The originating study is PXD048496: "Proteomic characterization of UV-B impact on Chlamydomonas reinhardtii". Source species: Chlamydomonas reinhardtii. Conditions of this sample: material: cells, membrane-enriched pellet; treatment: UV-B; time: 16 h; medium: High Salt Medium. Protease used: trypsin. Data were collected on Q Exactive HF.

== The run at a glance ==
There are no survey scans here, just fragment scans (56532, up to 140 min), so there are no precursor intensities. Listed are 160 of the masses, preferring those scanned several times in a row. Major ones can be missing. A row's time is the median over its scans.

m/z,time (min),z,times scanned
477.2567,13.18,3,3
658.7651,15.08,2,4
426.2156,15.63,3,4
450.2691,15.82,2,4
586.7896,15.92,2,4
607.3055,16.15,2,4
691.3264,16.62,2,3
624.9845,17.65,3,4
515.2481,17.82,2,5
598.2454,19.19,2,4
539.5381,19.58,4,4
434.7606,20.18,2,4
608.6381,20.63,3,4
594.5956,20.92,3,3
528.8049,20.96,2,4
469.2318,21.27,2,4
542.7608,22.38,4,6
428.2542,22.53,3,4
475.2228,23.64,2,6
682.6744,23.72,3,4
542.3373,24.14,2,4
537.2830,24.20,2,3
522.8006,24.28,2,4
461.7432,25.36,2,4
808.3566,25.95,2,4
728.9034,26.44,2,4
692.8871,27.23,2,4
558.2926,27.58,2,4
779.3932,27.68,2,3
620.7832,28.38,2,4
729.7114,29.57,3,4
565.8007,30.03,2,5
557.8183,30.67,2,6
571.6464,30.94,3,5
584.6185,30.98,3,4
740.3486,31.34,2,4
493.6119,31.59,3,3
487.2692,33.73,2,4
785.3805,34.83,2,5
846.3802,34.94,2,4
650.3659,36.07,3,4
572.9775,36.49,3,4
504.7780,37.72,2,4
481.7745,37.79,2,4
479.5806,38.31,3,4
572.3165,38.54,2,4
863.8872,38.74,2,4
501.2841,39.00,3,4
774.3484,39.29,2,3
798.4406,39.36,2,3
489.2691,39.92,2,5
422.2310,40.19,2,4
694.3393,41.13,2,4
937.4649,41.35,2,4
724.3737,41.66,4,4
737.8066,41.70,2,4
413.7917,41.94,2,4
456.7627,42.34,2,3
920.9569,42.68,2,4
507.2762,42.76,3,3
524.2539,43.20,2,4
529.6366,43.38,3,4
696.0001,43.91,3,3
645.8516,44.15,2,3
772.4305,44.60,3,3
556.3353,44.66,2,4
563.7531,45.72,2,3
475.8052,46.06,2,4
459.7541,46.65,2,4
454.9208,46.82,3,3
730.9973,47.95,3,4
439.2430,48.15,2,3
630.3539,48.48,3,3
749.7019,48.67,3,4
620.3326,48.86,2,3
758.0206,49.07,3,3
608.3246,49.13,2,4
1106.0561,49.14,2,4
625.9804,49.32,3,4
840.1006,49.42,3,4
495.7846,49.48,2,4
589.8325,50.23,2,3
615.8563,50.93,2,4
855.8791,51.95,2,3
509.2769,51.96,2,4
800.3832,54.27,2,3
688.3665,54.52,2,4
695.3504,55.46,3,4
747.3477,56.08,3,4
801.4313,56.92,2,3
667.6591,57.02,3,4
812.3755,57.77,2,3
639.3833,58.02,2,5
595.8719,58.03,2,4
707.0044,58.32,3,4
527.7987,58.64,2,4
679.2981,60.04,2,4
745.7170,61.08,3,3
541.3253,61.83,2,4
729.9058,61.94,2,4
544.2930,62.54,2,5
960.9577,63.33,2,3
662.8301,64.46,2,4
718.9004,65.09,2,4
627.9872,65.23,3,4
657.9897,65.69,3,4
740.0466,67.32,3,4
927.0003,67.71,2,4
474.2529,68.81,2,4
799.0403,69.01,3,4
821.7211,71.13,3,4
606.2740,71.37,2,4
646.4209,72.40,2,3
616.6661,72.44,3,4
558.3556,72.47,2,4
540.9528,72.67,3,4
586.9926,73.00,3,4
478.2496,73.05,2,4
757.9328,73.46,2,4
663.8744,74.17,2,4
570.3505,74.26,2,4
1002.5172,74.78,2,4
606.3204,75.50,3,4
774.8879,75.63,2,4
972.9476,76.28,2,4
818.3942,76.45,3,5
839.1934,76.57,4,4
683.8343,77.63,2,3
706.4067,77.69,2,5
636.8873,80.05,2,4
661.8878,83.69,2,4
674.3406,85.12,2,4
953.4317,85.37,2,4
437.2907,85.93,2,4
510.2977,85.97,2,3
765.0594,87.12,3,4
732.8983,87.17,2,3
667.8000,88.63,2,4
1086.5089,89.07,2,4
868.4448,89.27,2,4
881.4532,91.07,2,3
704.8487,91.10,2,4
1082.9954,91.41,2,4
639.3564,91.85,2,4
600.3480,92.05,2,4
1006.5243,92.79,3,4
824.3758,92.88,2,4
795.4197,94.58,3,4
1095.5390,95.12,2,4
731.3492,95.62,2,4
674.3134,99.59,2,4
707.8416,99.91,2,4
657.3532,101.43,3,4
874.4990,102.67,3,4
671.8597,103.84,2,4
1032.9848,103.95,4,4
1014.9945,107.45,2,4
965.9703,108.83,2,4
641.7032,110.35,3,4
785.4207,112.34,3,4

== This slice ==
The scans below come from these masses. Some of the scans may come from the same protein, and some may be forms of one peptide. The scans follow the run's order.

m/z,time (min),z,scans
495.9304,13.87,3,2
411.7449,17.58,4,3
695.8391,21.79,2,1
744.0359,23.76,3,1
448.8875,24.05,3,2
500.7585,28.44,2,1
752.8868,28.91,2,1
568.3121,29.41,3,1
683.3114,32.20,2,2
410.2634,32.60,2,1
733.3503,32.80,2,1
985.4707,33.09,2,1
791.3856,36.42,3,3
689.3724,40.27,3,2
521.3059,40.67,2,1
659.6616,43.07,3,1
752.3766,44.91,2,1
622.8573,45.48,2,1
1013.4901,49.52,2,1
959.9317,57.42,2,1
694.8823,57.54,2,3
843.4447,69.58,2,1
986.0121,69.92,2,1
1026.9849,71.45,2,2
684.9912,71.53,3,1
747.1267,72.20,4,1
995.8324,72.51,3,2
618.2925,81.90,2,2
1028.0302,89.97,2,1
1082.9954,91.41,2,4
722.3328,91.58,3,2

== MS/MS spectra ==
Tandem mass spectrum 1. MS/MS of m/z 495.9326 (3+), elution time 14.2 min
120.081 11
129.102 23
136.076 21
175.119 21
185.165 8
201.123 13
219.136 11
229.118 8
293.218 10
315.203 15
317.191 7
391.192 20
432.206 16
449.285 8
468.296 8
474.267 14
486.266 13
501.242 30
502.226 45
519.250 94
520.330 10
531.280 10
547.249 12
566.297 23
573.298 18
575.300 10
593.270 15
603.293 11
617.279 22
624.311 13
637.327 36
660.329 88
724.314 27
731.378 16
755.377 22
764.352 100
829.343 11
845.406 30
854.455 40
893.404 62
Rank 1: VLVHAYNGIQSER (very high, 99%)
From: Autolysin (P31178)
Peak assignments: 519.250 y4, 502.226 y4-NH3, 854.455 b8, 637.327 y11²⁺, 501.242 y4-H2O, 136.076 immonium Y, 175.119 y1, 391.192 y3, 520.330 b5, 185.165 a2, 449.285 b4

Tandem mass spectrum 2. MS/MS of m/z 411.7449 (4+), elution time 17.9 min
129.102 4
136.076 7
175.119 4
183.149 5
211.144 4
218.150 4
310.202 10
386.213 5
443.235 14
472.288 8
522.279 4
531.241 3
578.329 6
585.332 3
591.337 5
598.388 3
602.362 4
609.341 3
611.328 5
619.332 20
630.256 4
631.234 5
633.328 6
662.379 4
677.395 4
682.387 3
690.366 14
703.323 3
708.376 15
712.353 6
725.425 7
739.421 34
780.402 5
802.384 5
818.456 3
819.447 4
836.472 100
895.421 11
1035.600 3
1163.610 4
Rank 1: VPLVGAGTIPHRVEAK (high, 90%)
From: Uncharacterized protein (CHLRE_16g659950v5, A8J8M5)
Peak assignments: 836.472 y7, 739.421 y6, 619.332 internal PHRVE, 690.366 internal PHRVEA, 591.337 b12-NH3²⁺, 183.149 internal PL-CO, 129.102 y1-H2O, 211.144 internal PL, 602.362 y5, 522.279 internal HRVE, 218.150 y2, 677.395 b8-H2O, 819.447 y7-NH3, 818.456 y7-H2O, 585.332 y5-NH3, 609.341 y12-H2O²⁺

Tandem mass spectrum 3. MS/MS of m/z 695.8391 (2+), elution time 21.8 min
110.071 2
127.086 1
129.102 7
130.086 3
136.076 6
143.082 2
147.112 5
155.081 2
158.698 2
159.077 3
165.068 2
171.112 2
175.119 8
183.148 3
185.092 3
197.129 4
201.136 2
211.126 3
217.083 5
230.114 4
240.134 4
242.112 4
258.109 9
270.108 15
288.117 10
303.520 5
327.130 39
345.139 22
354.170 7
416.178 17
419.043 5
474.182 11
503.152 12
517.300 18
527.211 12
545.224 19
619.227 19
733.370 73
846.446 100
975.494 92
Rank 1: [+27.9949]-SATGAELSEEQIK (high, 90%)
From: Uncharacterized protein (CHLRE_16g659950v5, A8J8M5)
Peak assignments: 846.446 y7, 975.494 y8, 733.370 y6, 327.130 b4-H2O, 345.139 b4, 545.224 b6, 517.300 y4, 416.178 b5, 270.108 b3-H2O, 527.211 b6-H2O, 474.182 internal SEEQ, 288.117 b3, 258.109 internal EQ, 129.102 y1-H2O, 147.112 y1, 217.083 internal SE, 230.114 internal ATG, 130.086 y1-NH3, 159.077 a2

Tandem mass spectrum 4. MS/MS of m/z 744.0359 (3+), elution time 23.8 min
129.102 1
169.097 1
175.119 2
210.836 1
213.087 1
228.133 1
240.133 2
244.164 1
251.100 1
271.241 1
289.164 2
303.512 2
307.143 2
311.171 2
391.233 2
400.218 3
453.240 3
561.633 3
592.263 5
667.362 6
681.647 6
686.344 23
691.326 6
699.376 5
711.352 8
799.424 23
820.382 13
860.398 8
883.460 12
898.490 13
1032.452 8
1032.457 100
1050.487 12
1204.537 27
Rank 1: NKGSVEAIVQATPDEVSSENR (very high, 99%)
From: Chlorophyll a-b binding protein CP29 (Lhcb4, Q93WD2)
Peak assignments: 1032.457 y9, 1204.537 y11, 686.344 b7, 799.424 b8, 898.490 b9, 820.382 y7, 691.326 y6, 592.263 y5, 400.218 b8²⁺, 175.119 y1, 289.164 y2, 228.133 internal VQ, 213.087 internal PD

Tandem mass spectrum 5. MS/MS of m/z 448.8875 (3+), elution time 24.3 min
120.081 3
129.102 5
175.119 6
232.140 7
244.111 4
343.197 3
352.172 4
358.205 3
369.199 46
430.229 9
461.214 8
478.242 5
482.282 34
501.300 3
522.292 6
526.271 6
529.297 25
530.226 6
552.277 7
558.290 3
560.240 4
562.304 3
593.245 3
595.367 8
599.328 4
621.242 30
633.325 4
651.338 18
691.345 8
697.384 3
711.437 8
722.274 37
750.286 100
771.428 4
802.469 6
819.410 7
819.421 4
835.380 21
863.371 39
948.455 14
Rank 1: [+27.9949]-FREC[+57.0215]ELIHGR (high, 85%)
From: Chlorophyll a-b binding protein CP29 (Lhcb4, Q93WD2)
Peak assignments: 750.286 b5, 369.199 y3, 863.371 b6, 482.282 y4, 621.242 b4, 835.380 a6, 595.367 y5, 461.214 b3, 232.140 y2, 175.119 y1, 352.172 y3-NH3, 593.245 a4, 120.081 immonium F

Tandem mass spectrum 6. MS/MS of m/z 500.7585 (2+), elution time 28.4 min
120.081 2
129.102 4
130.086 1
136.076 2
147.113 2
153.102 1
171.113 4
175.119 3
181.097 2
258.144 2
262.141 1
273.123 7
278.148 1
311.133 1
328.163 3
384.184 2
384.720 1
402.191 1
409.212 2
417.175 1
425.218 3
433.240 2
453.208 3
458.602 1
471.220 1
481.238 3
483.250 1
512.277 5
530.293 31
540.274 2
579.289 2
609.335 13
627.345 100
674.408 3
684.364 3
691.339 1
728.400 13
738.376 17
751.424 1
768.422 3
Rank 1: [+27.9949]-FPTPPGTQK (high, 90%)
From: Chlorophyll a-b binding protein CP29 (Lhcb4, Q93WD2)
Peak assignments: 627.345 y6, 530.293 y5, 609.335 y6-H2O, 728.400 y7, 273.123 b2, 512.277 y5-H2O, 129.102 y1-H2O, 453.208 b4-H2O, 481.238 internal PPGTQ, 120.081 immonium F, 147.113 y1, 433.240 y4, 258.144 y2-NH3, 471.220 b4, 130.086 y1-NH3

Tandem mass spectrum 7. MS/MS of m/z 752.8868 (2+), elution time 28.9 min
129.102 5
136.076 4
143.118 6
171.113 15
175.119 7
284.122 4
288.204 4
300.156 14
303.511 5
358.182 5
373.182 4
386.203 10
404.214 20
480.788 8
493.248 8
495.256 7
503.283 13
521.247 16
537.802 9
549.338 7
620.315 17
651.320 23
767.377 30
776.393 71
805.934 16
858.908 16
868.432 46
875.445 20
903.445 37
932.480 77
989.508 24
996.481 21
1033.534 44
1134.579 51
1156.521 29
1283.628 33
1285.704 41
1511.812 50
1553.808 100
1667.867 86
Rank 1: VAEATTGVSWVEAGK (very high, 99%)
From: Chlorophyll a-b binding protein CP29 (Lhcb4, Q93WD2)
Peak assignments: 932.480 y9, 776.393 y7, 1134.579 y11, 1033.534 y10, 1283.628 b13-H2O, 404.214 y4, 171.113 b2, 300.156 b3, 503.283 y5, 386.203 y4-H2O, 143.118 a2, 129.102 y1-H2O

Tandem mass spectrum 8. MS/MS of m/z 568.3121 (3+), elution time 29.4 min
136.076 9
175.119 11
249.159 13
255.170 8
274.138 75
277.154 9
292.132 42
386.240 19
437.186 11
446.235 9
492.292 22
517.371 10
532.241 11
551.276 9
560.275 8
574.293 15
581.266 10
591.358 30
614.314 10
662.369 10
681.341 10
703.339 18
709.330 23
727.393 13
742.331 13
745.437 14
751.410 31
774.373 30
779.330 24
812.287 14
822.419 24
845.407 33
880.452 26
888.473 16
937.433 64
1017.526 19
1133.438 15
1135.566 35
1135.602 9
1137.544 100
Rank 1: AVHALVPGLAAEQDGVR (very high, 99%)
From: Uncharacterized protein (CHLRE_19g751197v5, A0A2K3CNG0)
Peak assignments: 845.407 y8, 774.373 y7, 591.358 b6, 492.292 b5, 703.339 y6, 574.293 y5, 745.437 b8, 175.119 y1, 446.235 y4

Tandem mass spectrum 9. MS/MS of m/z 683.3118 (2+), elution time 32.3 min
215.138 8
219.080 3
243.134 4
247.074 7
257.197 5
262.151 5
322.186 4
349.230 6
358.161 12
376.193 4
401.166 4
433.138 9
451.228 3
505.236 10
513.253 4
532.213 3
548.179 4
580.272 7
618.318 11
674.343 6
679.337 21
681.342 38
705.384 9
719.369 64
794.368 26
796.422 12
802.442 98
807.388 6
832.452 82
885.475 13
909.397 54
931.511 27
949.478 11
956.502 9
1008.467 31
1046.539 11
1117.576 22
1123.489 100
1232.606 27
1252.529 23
Rank 1: LEDVDDVEEFR (very high, 99%)
From: Uncharacterized protein (CHLRE_16g659950v5, A8J8M5)
Peak assignments: 1123.489 y9, 909.397 y7, 1008.467 y8, 794.368 y6, 1252.529 y10, 679.337 y5, 358.161 b3, 215.138 a2, 580.272 y4, 322.186 y2, 243.134 b2, 451.228 y3

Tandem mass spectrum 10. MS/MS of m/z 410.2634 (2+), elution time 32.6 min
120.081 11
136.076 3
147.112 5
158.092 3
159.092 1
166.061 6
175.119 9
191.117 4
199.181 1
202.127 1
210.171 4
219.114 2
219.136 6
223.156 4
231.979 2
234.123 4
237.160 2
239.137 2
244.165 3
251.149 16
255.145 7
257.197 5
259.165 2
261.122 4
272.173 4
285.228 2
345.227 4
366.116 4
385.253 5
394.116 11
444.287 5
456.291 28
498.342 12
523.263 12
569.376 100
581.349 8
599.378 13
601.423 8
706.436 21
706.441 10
Rank 1: IHALIPR (very high, 99%)
From: TFIIS N-terminal domain-containing protein (CHLRE_10g441000v5, A0A2K3DAI6)
Peak assignments: 569.376 y5, 706.436 y6, 251.149 b2, 498.342 y4, 175.119 y1, 255.145 y2-NH3, 385.253 y3, 223.156 a2, 272.173 y2, 158.092 y1-NH3

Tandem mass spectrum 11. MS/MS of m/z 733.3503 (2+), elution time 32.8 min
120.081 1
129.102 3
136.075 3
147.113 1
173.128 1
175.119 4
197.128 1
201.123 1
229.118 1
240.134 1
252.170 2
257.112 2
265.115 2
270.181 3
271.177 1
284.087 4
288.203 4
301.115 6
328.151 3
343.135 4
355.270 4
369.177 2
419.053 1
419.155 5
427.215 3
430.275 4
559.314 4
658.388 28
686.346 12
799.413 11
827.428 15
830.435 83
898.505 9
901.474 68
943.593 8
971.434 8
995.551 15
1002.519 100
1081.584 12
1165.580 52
Rank 1: GNEYTAGDVEAALR (very high, 99%)
From: Uncharacterized protein (CHLRE_16g659950v5, A8J8M5)
Peak assignments: 1002.519 y10, 830.435 y8, 901.474 y9, 1165.580 y11, 658.388 y6, 301.115 b3, 284.087 b3-NH3, 559.314 y5, 430.275 y4, 175.119 y1, 288.203 y2, 136.075 immonium Y, 201.123 internal VE-CO, 271.177 y2-NH3, 229.118 internal VE

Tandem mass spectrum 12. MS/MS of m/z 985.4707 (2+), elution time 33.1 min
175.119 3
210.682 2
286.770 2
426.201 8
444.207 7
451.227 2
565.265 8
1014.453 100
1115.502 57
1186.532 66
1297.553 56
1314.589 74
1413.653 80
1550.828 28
Rank 1: GSVEAIVQATPD[-18.0106]EVSSENR (very low, 20%) / GSVEAIVQATPDEVS[-18.0106]SENR (very low, 5%) / GSVEAIVQATPDEVSS[-18.0106]ENR (very low, 5%)
From: Chlorophyll a-b binding protein CP29 (Lhcb4, Q93WD2), if the peptide is right
Peak assignments (best match): 1014.453 y9, 1413.653 y13, 1314.589 y12, 1186.532 y11, 1115.502 y10, 1297.553 y12-NH3, 426.201 b5-H2O, 444.207 b5, 175.119 y1

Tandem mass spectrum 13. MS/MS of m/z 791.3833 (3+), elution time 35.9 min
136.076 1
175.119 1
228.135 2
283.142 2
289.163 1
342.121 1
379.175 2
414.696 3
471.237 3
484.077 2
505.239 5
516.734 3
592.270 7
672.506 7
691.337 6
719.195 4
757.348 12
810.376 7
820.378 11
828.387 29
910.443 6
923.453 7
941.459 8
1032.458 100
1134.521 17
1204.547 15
Against scan 4, this peptide measures about 142.04 Da heavier. Recurring here: that scan's y1, y2, y5, y6, y7, y9 and y11. Moved by the same mass, divided by the ion's charge: scan 4's b7 to 828.387 (b8 here), b8 to 941.459 (b9 here), b8²⁺ to 471.237 (b9²⁺ here).
Rank 1: [+27.9949]-NNKGSVEAIVQATPDEVSSENR (high, 85%)
From: Chlorophyll a-b binding protein CP29 (Lhcb4, Q93WD2)
Peak assignments: 1032.458 y9, 828.387 b8, 1204.547 y11, 757.348 b7, 820.378 y7, 941.459 b9, 810.376 b8-H2O, 592.270 y5, 923.453 b9-H2O, 691.337 y6, 505.239 y4, 414.696 b8²⁺, 471.237 b9²⁺, 516.734 y9²⁺, 379.175 b7²⁺, 228.135 internal VQ, 289.163 y2, 175.119 y1

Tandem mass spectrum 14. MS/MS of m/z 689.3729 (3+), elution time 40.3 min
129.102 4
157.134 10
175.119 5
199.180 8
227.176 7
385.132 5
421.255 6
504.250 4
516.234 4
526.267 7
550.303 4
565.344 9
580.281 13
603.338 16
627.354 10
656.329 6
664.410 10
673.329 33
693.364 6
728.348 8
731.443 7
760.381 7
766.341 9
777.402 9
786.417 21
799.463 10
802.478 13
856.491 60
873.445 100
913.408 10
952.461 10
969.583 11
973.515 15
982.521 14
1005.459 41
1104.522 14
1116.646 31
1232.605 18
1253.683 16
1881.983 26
Rank 1: ALGQESNIHFIGPVGTGAAVK (high, 90%)
From: Uncharacterized protein (CHLRE_16g684350v5, A0A2K3CUU1)
Peak assignments: 856.491 y10, 1116.646 y12, 1881.983 y19, 603.338 y7, 1253.683 y13, 969.583 y11, 799.463 y9, 157.134 a2, 627.354 y13²⁺, 129.102 y1-H2O, 550.303 y12-NH3²⁺

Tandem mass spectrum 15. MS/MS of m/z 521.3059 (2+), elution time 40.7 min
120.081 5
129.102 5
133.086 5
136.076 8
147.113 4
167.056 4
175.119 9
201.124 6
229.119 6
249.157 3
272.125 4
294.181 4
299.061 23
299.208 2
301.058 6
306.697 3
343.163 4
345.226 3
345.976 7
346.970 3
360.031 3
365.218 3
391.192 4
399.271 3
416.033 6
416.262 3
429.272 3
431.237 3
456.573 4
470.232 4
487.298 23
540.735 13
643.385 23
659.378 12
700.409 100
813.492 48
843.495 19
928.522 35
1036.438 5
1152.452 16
Rank 1: LDLGGVAAAVR (very high, 99%)
From: Uncharacterized protein (CHLRE_11g467773v5, A8JC06)
Peak assignments: 700.409 y8, 813.492 y9, 928.522 y10, 643.385 y7, 487.298 y5, 175.119 y1, 201.124 a2, 229.119 b2, 343.163 internal DLGG, 416.262 y4, 345.226 y3

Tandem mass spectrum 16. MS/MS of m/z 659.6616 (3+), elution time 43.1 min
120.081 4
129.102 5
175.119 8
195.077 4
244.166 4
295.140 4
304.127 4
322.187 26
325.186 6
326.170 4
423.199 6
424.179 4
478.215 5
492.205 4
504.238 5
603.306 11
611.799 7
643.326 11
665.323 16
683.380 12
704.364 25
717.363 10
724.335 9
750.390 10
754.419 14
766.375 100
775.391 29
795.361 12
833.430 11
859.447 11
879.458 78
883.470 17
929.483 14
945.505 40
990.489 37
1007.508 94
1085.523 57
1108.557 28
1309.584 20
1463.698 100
Rank 1: VLETAPGSHSDEAFITFR (high, 90%)
From: YchJ-like middle NTF2-like domain-containing protein (CHLRE_09g389393v5, A0A2K3DE02)
Peak assignments: 1463.698 y13, 1085.523 y9, 322.187 y2, 883.470 y7, 754.419 y6, 683.380 y5, 175.119 y1, 611.799 y10²⁺, 120.081 immonium F

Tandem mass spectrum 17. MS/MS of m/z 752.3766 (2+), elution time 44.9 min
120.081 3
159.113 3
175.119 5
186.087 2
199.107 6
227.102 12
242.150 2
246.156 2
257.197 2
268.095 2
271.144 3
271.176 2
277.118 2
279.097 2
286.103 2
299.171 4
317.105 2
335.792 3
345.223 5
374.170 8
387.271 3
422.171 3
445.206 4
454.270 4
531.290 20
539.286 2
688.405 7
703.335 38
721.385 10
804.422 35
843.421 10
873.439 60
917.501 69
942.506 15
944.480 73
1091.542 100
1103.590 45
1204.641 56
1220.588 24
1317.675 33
Rank 1: SVPEFAGLGDADVAR (very high, 99%)
From: Uncharacterized protein (CHLRE_16g659950v5, A8J8M5)
Peak assignments: 1091.542 y11, 944.480 y10, 873.439 y9, 703.335 y7, 1220.588 y12, 531.290 y5, 227.102 internal PE, 374.170 internal PEF, 199.107 internal PE-CO, 175.119 y1, 345.223 y3, 299.171 internal AGLG, 445.206 internal PEFA, 120.081 immonium F, 159.113 a2, 242.150 internal AGL, 246.156 y2, 277.118 internal EF

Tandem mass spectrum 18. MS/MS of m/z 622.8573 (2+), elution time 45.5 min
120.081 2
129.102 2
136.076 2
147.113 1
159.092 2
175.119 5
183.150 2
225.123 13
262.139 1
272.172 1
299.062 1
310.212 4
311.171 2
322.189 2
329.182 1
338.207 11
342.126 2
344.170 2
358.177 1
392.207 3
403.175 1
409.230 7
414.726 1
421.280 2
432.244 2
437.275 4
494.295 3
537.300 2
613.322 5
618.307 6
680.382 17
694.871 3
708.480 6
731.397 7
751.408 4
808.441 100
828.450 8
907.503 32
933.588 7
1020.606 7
Rank 1: [+27.9949]-VPLVGAGTIPHR (high, 85%)
From: Uncharacterized protein (CHLRE_16g659950v5, A8J8M5)
Peak assignments: 808.441 y8, 907.503 y9, 680.382 y6, 225.123 b2, 338.207 b3, 409.230 y3, 175.119 y1, 310.212 a3, 437.275 b4, 494.295 b5, 392.207 y3-NH3

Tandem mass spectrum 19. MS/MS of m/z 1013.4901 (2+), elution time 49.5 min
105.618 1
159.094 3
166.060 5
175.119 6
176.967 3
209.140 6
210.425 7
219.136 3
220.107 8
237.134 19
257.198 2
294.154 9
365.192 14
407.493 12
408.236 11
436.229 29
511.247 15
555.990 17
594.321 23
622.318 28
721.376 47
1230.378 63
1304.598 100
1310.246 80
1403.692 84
Rank 1: VHGAAWVAC[+57.0215]GALSAYNSYK as its M+1 isotope (high, 90%)
From: Uncharacterized protein (CHLRE_07g349200v5, A0A2K3DL49)
Peak assignments: 1304.598 y12, 721.376 b7, 436.229 b5, 237.134 b2, 511.247 y4, 365.192 b4, 408.236 a5, 294.154 b3, 209.140 a2, 159.094 immonium W

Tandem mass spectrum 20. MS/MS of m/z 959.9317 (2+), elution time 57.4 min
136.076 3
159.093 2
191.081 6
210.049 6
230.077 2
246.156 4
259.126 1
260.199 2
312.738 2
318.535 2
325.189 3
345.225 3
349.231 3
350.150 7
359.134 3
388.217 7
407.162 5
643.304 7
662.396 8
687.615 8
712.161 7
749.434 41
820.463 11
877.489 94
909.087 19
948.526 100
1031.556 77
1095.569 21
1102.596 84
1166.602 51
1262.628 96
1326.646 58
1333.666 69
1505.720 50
Rank 1: YWGDAC[+57.0215]AM[+15.9949]AGASGFLVAR (very high, 99%)
From: Uncharacterized protein (CHLRE_07g349200v5, A0A2K3DL49)
Peak assignments: 948.526 y10, 1262.628 y13-CH4SO, 877.489 y9, 1102.596 y12-CH4SO, 1333.666 y14-CH4SO, 1166.602 y12, 1505.720 y16-CH4SO, 749.434 y7, 1095.569 y11, 820.463 y8, 662.396 y6, 350.150 b2, 246.156 y2, 359.134 internal WGD, 136.076 immonium Y, 345.225 y3, 159.093 immonium W

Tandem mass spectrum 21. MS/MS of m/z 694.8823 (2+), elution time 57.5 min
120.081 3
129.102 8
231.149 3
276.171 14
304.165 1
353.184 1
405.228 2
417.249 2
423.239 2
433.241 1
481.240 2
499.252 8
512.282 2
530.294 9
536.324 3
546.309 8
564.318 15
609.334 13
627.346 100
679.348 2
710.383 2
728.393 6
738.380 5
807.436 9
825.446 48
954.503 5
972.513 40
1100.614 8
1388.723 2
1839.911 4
Against scan 6, this peptide measures about 388.25 Da heavier. Shared peaks include that scan's y4, y5, y6 and y7.
Rank 1: [+42.0106]-VFKFPTPPGTQK (very high, 99%)
From: Chlorophyll a-b binding protein CP29 (Lhcb4, Q93WD2)
Peak assignments: 627.346 y6, 825.446 y8, 972.513 y9, 564.318 b4, 276.171 internal FK, 609.334 y6-H2O, 807.436 y8-H2O, 530.294 y5, 546.309 b4-H2O, 1100.614 y10, 129.102 y1-H2O, 728.393 y7, 954.503 y9-H2O, 536.324 a4, 120.081 immonium F, 481.240 internal PPGTQ, 423.239 internal FKF, 512.282 y5-H2O, 710.383 y7-H2O, 417.249 b3, 353.184 internal TPPG, 433.241 y4

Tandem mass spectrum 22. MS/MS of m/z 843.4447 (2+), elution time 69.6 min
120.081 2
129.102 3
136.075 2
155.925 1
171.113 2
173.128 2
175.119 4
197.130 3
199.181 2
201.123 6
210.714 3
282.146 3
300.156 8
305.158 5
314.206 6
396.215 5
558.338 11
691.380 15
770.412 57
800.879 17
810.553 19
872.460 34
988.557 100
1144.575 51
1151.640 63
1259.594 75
Rank 1: SLILDC[+57.0215]LTPDVAAAAR (high, 90%)
From: Uncharacterized protein (CHLRE_19g751197v5, A0A2K3CNG0)
Peak assignments: 1259.594 y12, 770.412 y8, 1144.575 y11, 558.338 y6, 314.206 b3, 201.123 b2, 175.119 y1, 173.128 a2, 171.113 internal VA

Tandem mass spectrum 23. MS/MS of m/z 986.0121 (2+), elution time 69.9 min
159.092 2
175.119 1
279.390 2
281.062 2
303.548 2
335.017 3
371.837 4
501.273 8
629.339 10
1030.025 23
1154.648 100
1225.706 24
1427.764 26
Rank 1: GADWLNSAPLTLTGAPASAR as its M+2 isotope (high, 85%) / GADWLN[+0.9840]SAPLTLTGAPASAR as its M+1 isotope (very low, 5%)
From: Thioredoxin domain-containing protein (CHLRE_13g586050v5, A0A2K3D0R0)
Peak assignments (best match): 1154.648 y12, 1225.706 y13, 629.339 y7, 501.273 y5, 159.092 immonium W, 175.119 y1

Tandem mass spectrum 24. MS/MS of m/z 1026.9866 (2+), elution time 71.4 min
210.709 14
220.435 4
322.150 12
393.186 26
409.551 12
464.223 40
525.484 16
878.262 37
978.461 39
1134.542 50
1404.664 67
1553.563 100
Rank 1: [+27.9949]-VHGAAWVAC[+57.0215]GALSAYNSYK (low, 40%)
From: Uncharacterized protein (CHLRE_07g349200v5, A0A2K3DL49), if the peptide is right
Peak assignments: 464.223 b5, 393.186 b4, 322.150 b3

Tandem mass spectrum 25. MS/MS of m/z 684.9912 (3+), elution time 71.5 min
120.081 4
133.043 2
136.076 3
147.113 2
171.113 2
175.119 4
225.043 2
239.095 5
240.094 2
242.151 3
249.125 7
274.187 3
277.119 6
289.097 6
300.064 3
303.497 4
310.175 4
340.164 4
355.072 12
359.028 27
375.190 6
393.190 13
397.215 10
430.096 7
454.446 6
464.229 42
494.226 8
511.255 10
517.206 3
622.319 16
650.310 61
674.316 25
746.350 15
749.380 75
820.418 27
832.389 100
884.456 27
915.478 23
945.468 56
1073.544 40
Rank 1: [+27.9949]-VHGAAWVAC[+57.0215]GALSAYNSYK (high, 90%)
From: Uncharacterized protein (CHLRE_07g349200v5, A0A2K3DL49)
Peak assignments: 832.389 y7, 749.380 b7, 650.310 b6, 945.468 y8, 464.229 b5, 1073.544 y10, 820.418 b8, 674.316 y5, 622.319 a6, 393.190 b4, 511.255 y4, 397.215 y3, 494.226 y4-NH3, 375.190 b7²⁺, 289.097 internal AC[+57.0215]G, 310.175 y2, 136.076 immonium Y, 242.151 internal GAL, 171.113 internal VA, 147.113 y1, 133.043 immonium C(cam)

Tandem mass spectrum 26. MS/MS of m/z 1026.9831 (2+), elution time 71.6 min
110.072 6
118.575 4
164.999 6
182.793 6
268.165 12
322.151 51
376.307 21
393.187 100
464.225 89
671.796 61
Rank 1: [+27.9949]-VHGAAWVAC[+57.0215]GALSAYNSYK (low, 40%)
From: Uncharacterized protein (CHLRE_07g349200v5, A0A2K3DL49), if the peptide is right
Peak assignments: 393.187 b4, 464.225 b5, 322.151 b3, 110.072 immonium H

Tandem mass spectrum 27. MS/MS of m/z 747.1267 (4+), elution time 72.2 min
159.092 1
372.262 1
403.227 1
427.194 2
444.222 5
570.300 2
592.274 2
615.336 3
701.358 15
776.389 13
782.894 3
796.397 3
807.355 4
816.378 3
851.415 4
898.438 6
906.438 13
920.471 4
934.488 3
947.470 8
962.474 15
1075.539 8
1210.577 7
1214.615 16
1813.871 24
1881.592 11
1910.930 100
Rank 1: KYQGDALWLPNTTRPEWLDGSLPGDR (high, 90%)
From: Chlorophyll a-b binding protein CP29 (Lhcb4, Q93WD2)
Peak assignments: 1910.930 y17, 1813.871 y16, 962.474 b8, 701.358 y7, 776.389 b7, 1075.539 b9, 947.470 y17-NH3²⁺, 898.438 y16-H2O²⁺, 444.222 y4, 816.378 y8, 427.194 y4-NH3, 570.300 internal PNTTR, 592.274 b5, 159.092 immonium W

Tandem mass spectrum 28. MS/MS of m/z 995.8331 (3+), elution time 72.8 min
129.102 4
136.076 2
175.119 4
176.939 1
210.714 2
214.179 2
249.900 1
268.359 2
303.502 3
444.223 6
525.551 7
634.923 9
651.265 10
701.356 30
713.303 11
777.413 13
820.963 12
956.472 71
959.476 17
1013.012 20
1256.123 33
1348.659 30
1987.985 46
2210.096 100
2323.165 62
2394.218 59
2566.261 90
Rank 1: KYQGDALWLPNTTRPEWLDGSLPGDR (high, 90%)
From: Chlorophyll a-b binding protein CP29 (Lhcb4, Q93WD2)
Peak assignments: 2210.096 y19, 2566.261 y23, 2323.165 y20, 2394.218 y21, 701.356 y7, 1348.659 b24²⁺, 444.223 y4, 175.119 y1, 136.076 immonium Y

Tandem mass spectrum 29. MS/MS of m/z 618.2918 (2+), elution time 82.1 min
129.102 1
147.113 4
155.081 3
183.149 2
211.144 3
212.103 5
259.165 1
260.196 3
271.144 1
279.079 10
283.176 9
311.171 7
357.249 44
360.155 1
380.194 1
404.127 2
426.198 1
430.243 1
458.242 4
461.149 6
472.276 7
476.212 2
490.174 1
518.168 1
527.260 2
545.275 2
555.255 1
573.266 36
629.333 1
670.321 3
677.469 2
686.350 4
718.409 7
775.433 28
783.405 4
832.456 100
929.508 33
Rank 1: C[+39.9949]YPGGVFDPLK (moderate, 75%)
From: Chlorophyll a-b binding protein CP29 (Lhcb4, Q93WD2), if the peptide is right
Peak assignments: 832.456 y8, 357.249 y3, 573.266 internal PGGVFD, 929.508 y9, 775.433 y7, 279.079 a2, 311.171 internal PGGV, 472.276 y4, 718.409 y6, 461.149 b4, 212.103 internal PGG, 147.113 y1, 458.242 internal PGGVF, 260.196 y2, 155.081 internal PG, 211.144 internal PL, 183.149 internal PL-CO, 404.127 b3, 518.168 b5, 129.102 y1-H2O, 490.174 a5, 360.155 internal FDP

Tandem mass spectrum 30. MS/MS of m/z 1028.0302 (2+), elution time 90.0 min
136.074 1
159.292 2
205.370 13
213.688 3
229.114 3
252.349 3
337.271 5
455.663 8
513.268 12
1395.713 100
Rank 1: DIVGGAFPEAPAAAVEAAVSGR (low, 60%)
From: Uncharacterized protein (CHLRE_03g183400v5, A8JH83), if the peptide is right
Peak assignments: 1395.713 y15, 513.268 b6, 229.114 b2

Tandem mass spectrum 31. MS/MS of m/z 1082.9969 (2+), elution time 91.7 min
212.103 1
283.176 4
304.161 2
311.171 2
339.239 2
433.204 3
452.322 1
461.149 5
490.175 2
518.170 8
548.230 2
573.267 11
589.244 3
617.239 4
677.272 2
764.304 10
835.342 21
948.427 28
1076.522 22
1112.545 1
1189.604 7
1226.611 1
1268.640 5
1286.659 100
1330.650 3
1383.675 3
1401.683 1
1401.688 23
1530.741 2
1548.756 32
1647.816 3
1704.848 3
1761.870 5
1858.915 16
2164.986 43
Rank 1: C[+39.9949]YPGGVFDPLKLASEDEER (moderate, 75%)
From: Chlorophyll a-b binding protein CP29 (Lhcb4, Q93WD2), if the peptide is right
Peak assignments: 1286.659 y11, 2164.986 precursor, 1548.756 y13, 948.427 y8, 1401.688 b13, 1076.522 y9, 835.342 y7, 1858.915 y17, 573.267 internal PGGVFD, 764.304 b7, 518.170 b5, 1189.604 y10, 1268.640 y11-H2O, 1761.870 y16, 461.149 b4, 617.239 b6, 433.204 y3, 589.244 a6, 1704.848 y15, 1647.816 y14, 1383.675 b13-H2O, 1330.650 b12, 1530.741 y13-H2O, 548.230 y4, 490.175 a5, 311.171 internal PGGV, 339.239 internal PLK, 677.272 y5, 304.161 y2, 212.103 internal PGG, 452.322 internal PLKL, 1401.683 y12

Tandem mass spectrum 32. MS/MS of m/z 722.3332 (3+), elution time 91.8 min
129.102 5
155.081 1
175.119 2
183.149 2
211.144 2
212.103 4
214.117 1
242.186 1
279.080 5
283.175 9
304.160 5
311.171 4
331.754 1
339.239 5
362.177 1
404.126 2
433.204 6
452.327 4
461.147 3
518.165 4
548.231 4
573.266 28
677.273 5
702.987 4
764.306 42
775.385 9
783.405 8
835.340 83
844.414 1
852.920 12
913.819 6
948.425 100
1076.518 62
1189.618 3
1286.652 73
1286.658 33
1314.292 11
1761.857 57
Rank 1: C[+39.9949]YPGGVFDPLKLASEDEER (moderate, 70%)
From: Chlorophyll a-b binding protein CP29 (Lhcb4, Q93WD2), if the peptide is right
Peak assignments: 948.425 y8, 835.340 y7, 1076.518 y9, 1761.857 y16, 764.306 b7, 1286.658 y11, 573.266 internal PGGVFD, 852.920 y15²⁺, 433.204 y3, 279.080 a2, 304.160 y2, 677.273 y5, 339.239 internal PLK, 212.103 internal PGG, 518.165 b5, 548.231 y4, 311.171 internal PGGV, 461.147 b4, 211.144 internal PL, 183.149 internal PL-CO, 404.126 b3, 175.119 y1, 155.081 internal PG, 214.117 internal GGV, 242.186 internal LK, 844.414 y15-NH3²⁺

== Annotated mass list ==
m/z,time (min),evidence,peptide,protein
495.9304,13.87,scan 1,VLVHAYNGIQSER,Autolysin (P31178)
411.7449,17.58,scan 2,VPLVGAGTIPHRVEAK,Uncharacterized protein (A8J8M5)
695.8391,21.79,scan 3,[+27.9949]-SATGAELSEEQIK,Uncharacterized protein (A8J8M5)
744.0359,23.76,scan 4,NKGSVEAIVQATPDEVSSENR,Lhcb4
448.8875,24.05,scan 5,[+27.9949]-FREC[+57.0215]ELIHGR,Lhcb4
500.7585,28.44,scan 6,[+27.9949]-FPTPPGTQK,Lhcb4
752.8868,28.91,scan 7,VAEATTGVSWVEAGK,Lhcb4
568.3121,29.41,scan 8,AVHALVPGLAAEQDGVR,Uncharacterized protein (A0A2K3CNG0)
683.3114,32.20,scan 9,LEDVDDVEEFR,Uncharacterized protein (A8J8M5)
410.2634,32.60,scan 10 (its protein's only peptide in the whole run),IHALIPR,TFIIS N-terminal domain-containing protein (A0A2K3DAI6) (rests on one peptide)
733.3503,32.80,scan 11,GNEYTAGDVEAALR,Uncharacterized protein (A8J8M5)
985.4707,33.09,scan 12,GSVEAIVQATPD[-18.0106]EVSSENR (only a guess),"Lhcb4, if the peptide is right"
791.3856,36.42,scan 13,[+27.9949]-NNKGSVEAIVQATPDEVSSENR,Lhcb4
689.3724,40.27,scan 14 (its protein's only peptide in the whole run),ALGQESNIHFIGPVGTGAAVK,Uncharacterized protein (A0A2K3CUU1) (rests on one peptide)
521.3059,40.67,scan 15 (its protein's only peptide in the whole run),LDLGGVAAAVR,Uncharacterized protein (A8JC06) (rests on one peptide)
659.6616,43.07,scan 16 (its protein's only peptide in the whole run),VLETAPGSHSDEAFITFR,YchJ-like middle NTF2-like domain-containing protein (A0A2K3DE02) (rests on one peptide)
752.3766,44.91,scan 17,SVPEFAGLGDADVAR,Uncharacterized protein (A8J8M5)
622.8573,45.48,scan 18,[+27.9949]-VPLVGAGTIPHR,Uncharacterized protein (A8J8M5)
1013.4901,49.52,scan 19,VHGAAWVAC[+57.0215]GALSAYNSYK as its M+1 isotope,Uncharacterized protein (A0A2K3DL49)
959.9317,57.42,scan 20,YWGDAC[+57.0215]AM[+15.9949]AGASGFLVAR,Uncharacterized protein (A0A2K3DL49)
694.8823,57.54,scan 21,[+42.0106]-VFKFPTPPGTQK,Lhcb4
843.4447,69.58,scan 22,SLILDC[+57.0215]LTPDVAAAAR,Uncharacterized protein (A0A2K3CNG0)
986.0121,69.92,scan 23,GADWLNSAPLTLTGAPASAR as its M+2 isotope,Thioredoxin domain-containing protein (A0A2K3D0R0)
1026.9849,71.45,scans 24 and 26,[+27.9949]-VHGAAWVAC[+57.0215]GALSAYNSYK (only a guess),"Uncharacterized protein (A0A2K3DL49), if the peptide is right"
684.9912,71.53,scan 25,[+27.9949]-VHGAAWVAC[+57.0215]GALSAYNSYK,Uncharacterized protein (A0A2K3DL49)
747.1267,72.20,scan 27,KYQGDALWLPNTTRPEWLDGSLPGDR,Lhcb4
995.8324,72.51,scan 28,KYQGDALWLPNTTRPEWLDGSLPGDR,Lhcb4
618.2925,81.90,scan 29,C[+39.9949]YPGGVFDPLK (uncertain),"Lhcb4, if the peptide is right"
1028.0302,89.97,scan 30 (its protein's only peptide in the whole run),DIVGGAFPEAPAAAVEAAVSGR (uncertain),"Uncharacterized protein (A8JH83), if the peptide is right (rests on one peptide)"
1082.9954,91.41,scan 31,C[+39.9949]YPGGVFDPLKLASEDEER (uncertain),"Lhcb4, if the peptide is right"
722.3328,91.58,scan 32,C[+39.9949]YPGGVFDPLKLASEDEER (uncertain),"Lhcb4, if the peptide is right"

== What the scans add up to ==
- Scans 2, 3, 9, 11, 17 and 18: 6 peptides of Uncharacterized protein (CHLRE_16g659950v5, A8J8M5). These scans cover residues 75-88, 289-303, 348-360, 408-418 and 576-591 of its 673 residues.
- Scans 4, 5, 6, 7, 13, 21, 27 and 28: 7 peptides of Chlorophyll a-b binding protein CP29 (Lhcb4, Q93WD2). These scans cover residues 2-13, 46-71, 99-120, 133-142 and 153-167 of its 280 residues. Scans 12, 29, 31 and 32 may belong here too.
- Scans 8 and 22: 2 peptides of Uncharacterized protein (CHLRE_19g751197v5, A0A2K3CNG0). These scans cover residues 356-372 and 381-396 of its 1546 residues.
- Scans 19, 20 and 25: 2 peptides of Uncharacterized protein (CHLRE_07g349200v5, A0A2K3DL49). These scans cover residues 50-67 and 80-98 of its 152 residues. Scans 24 and 26 may belong here too.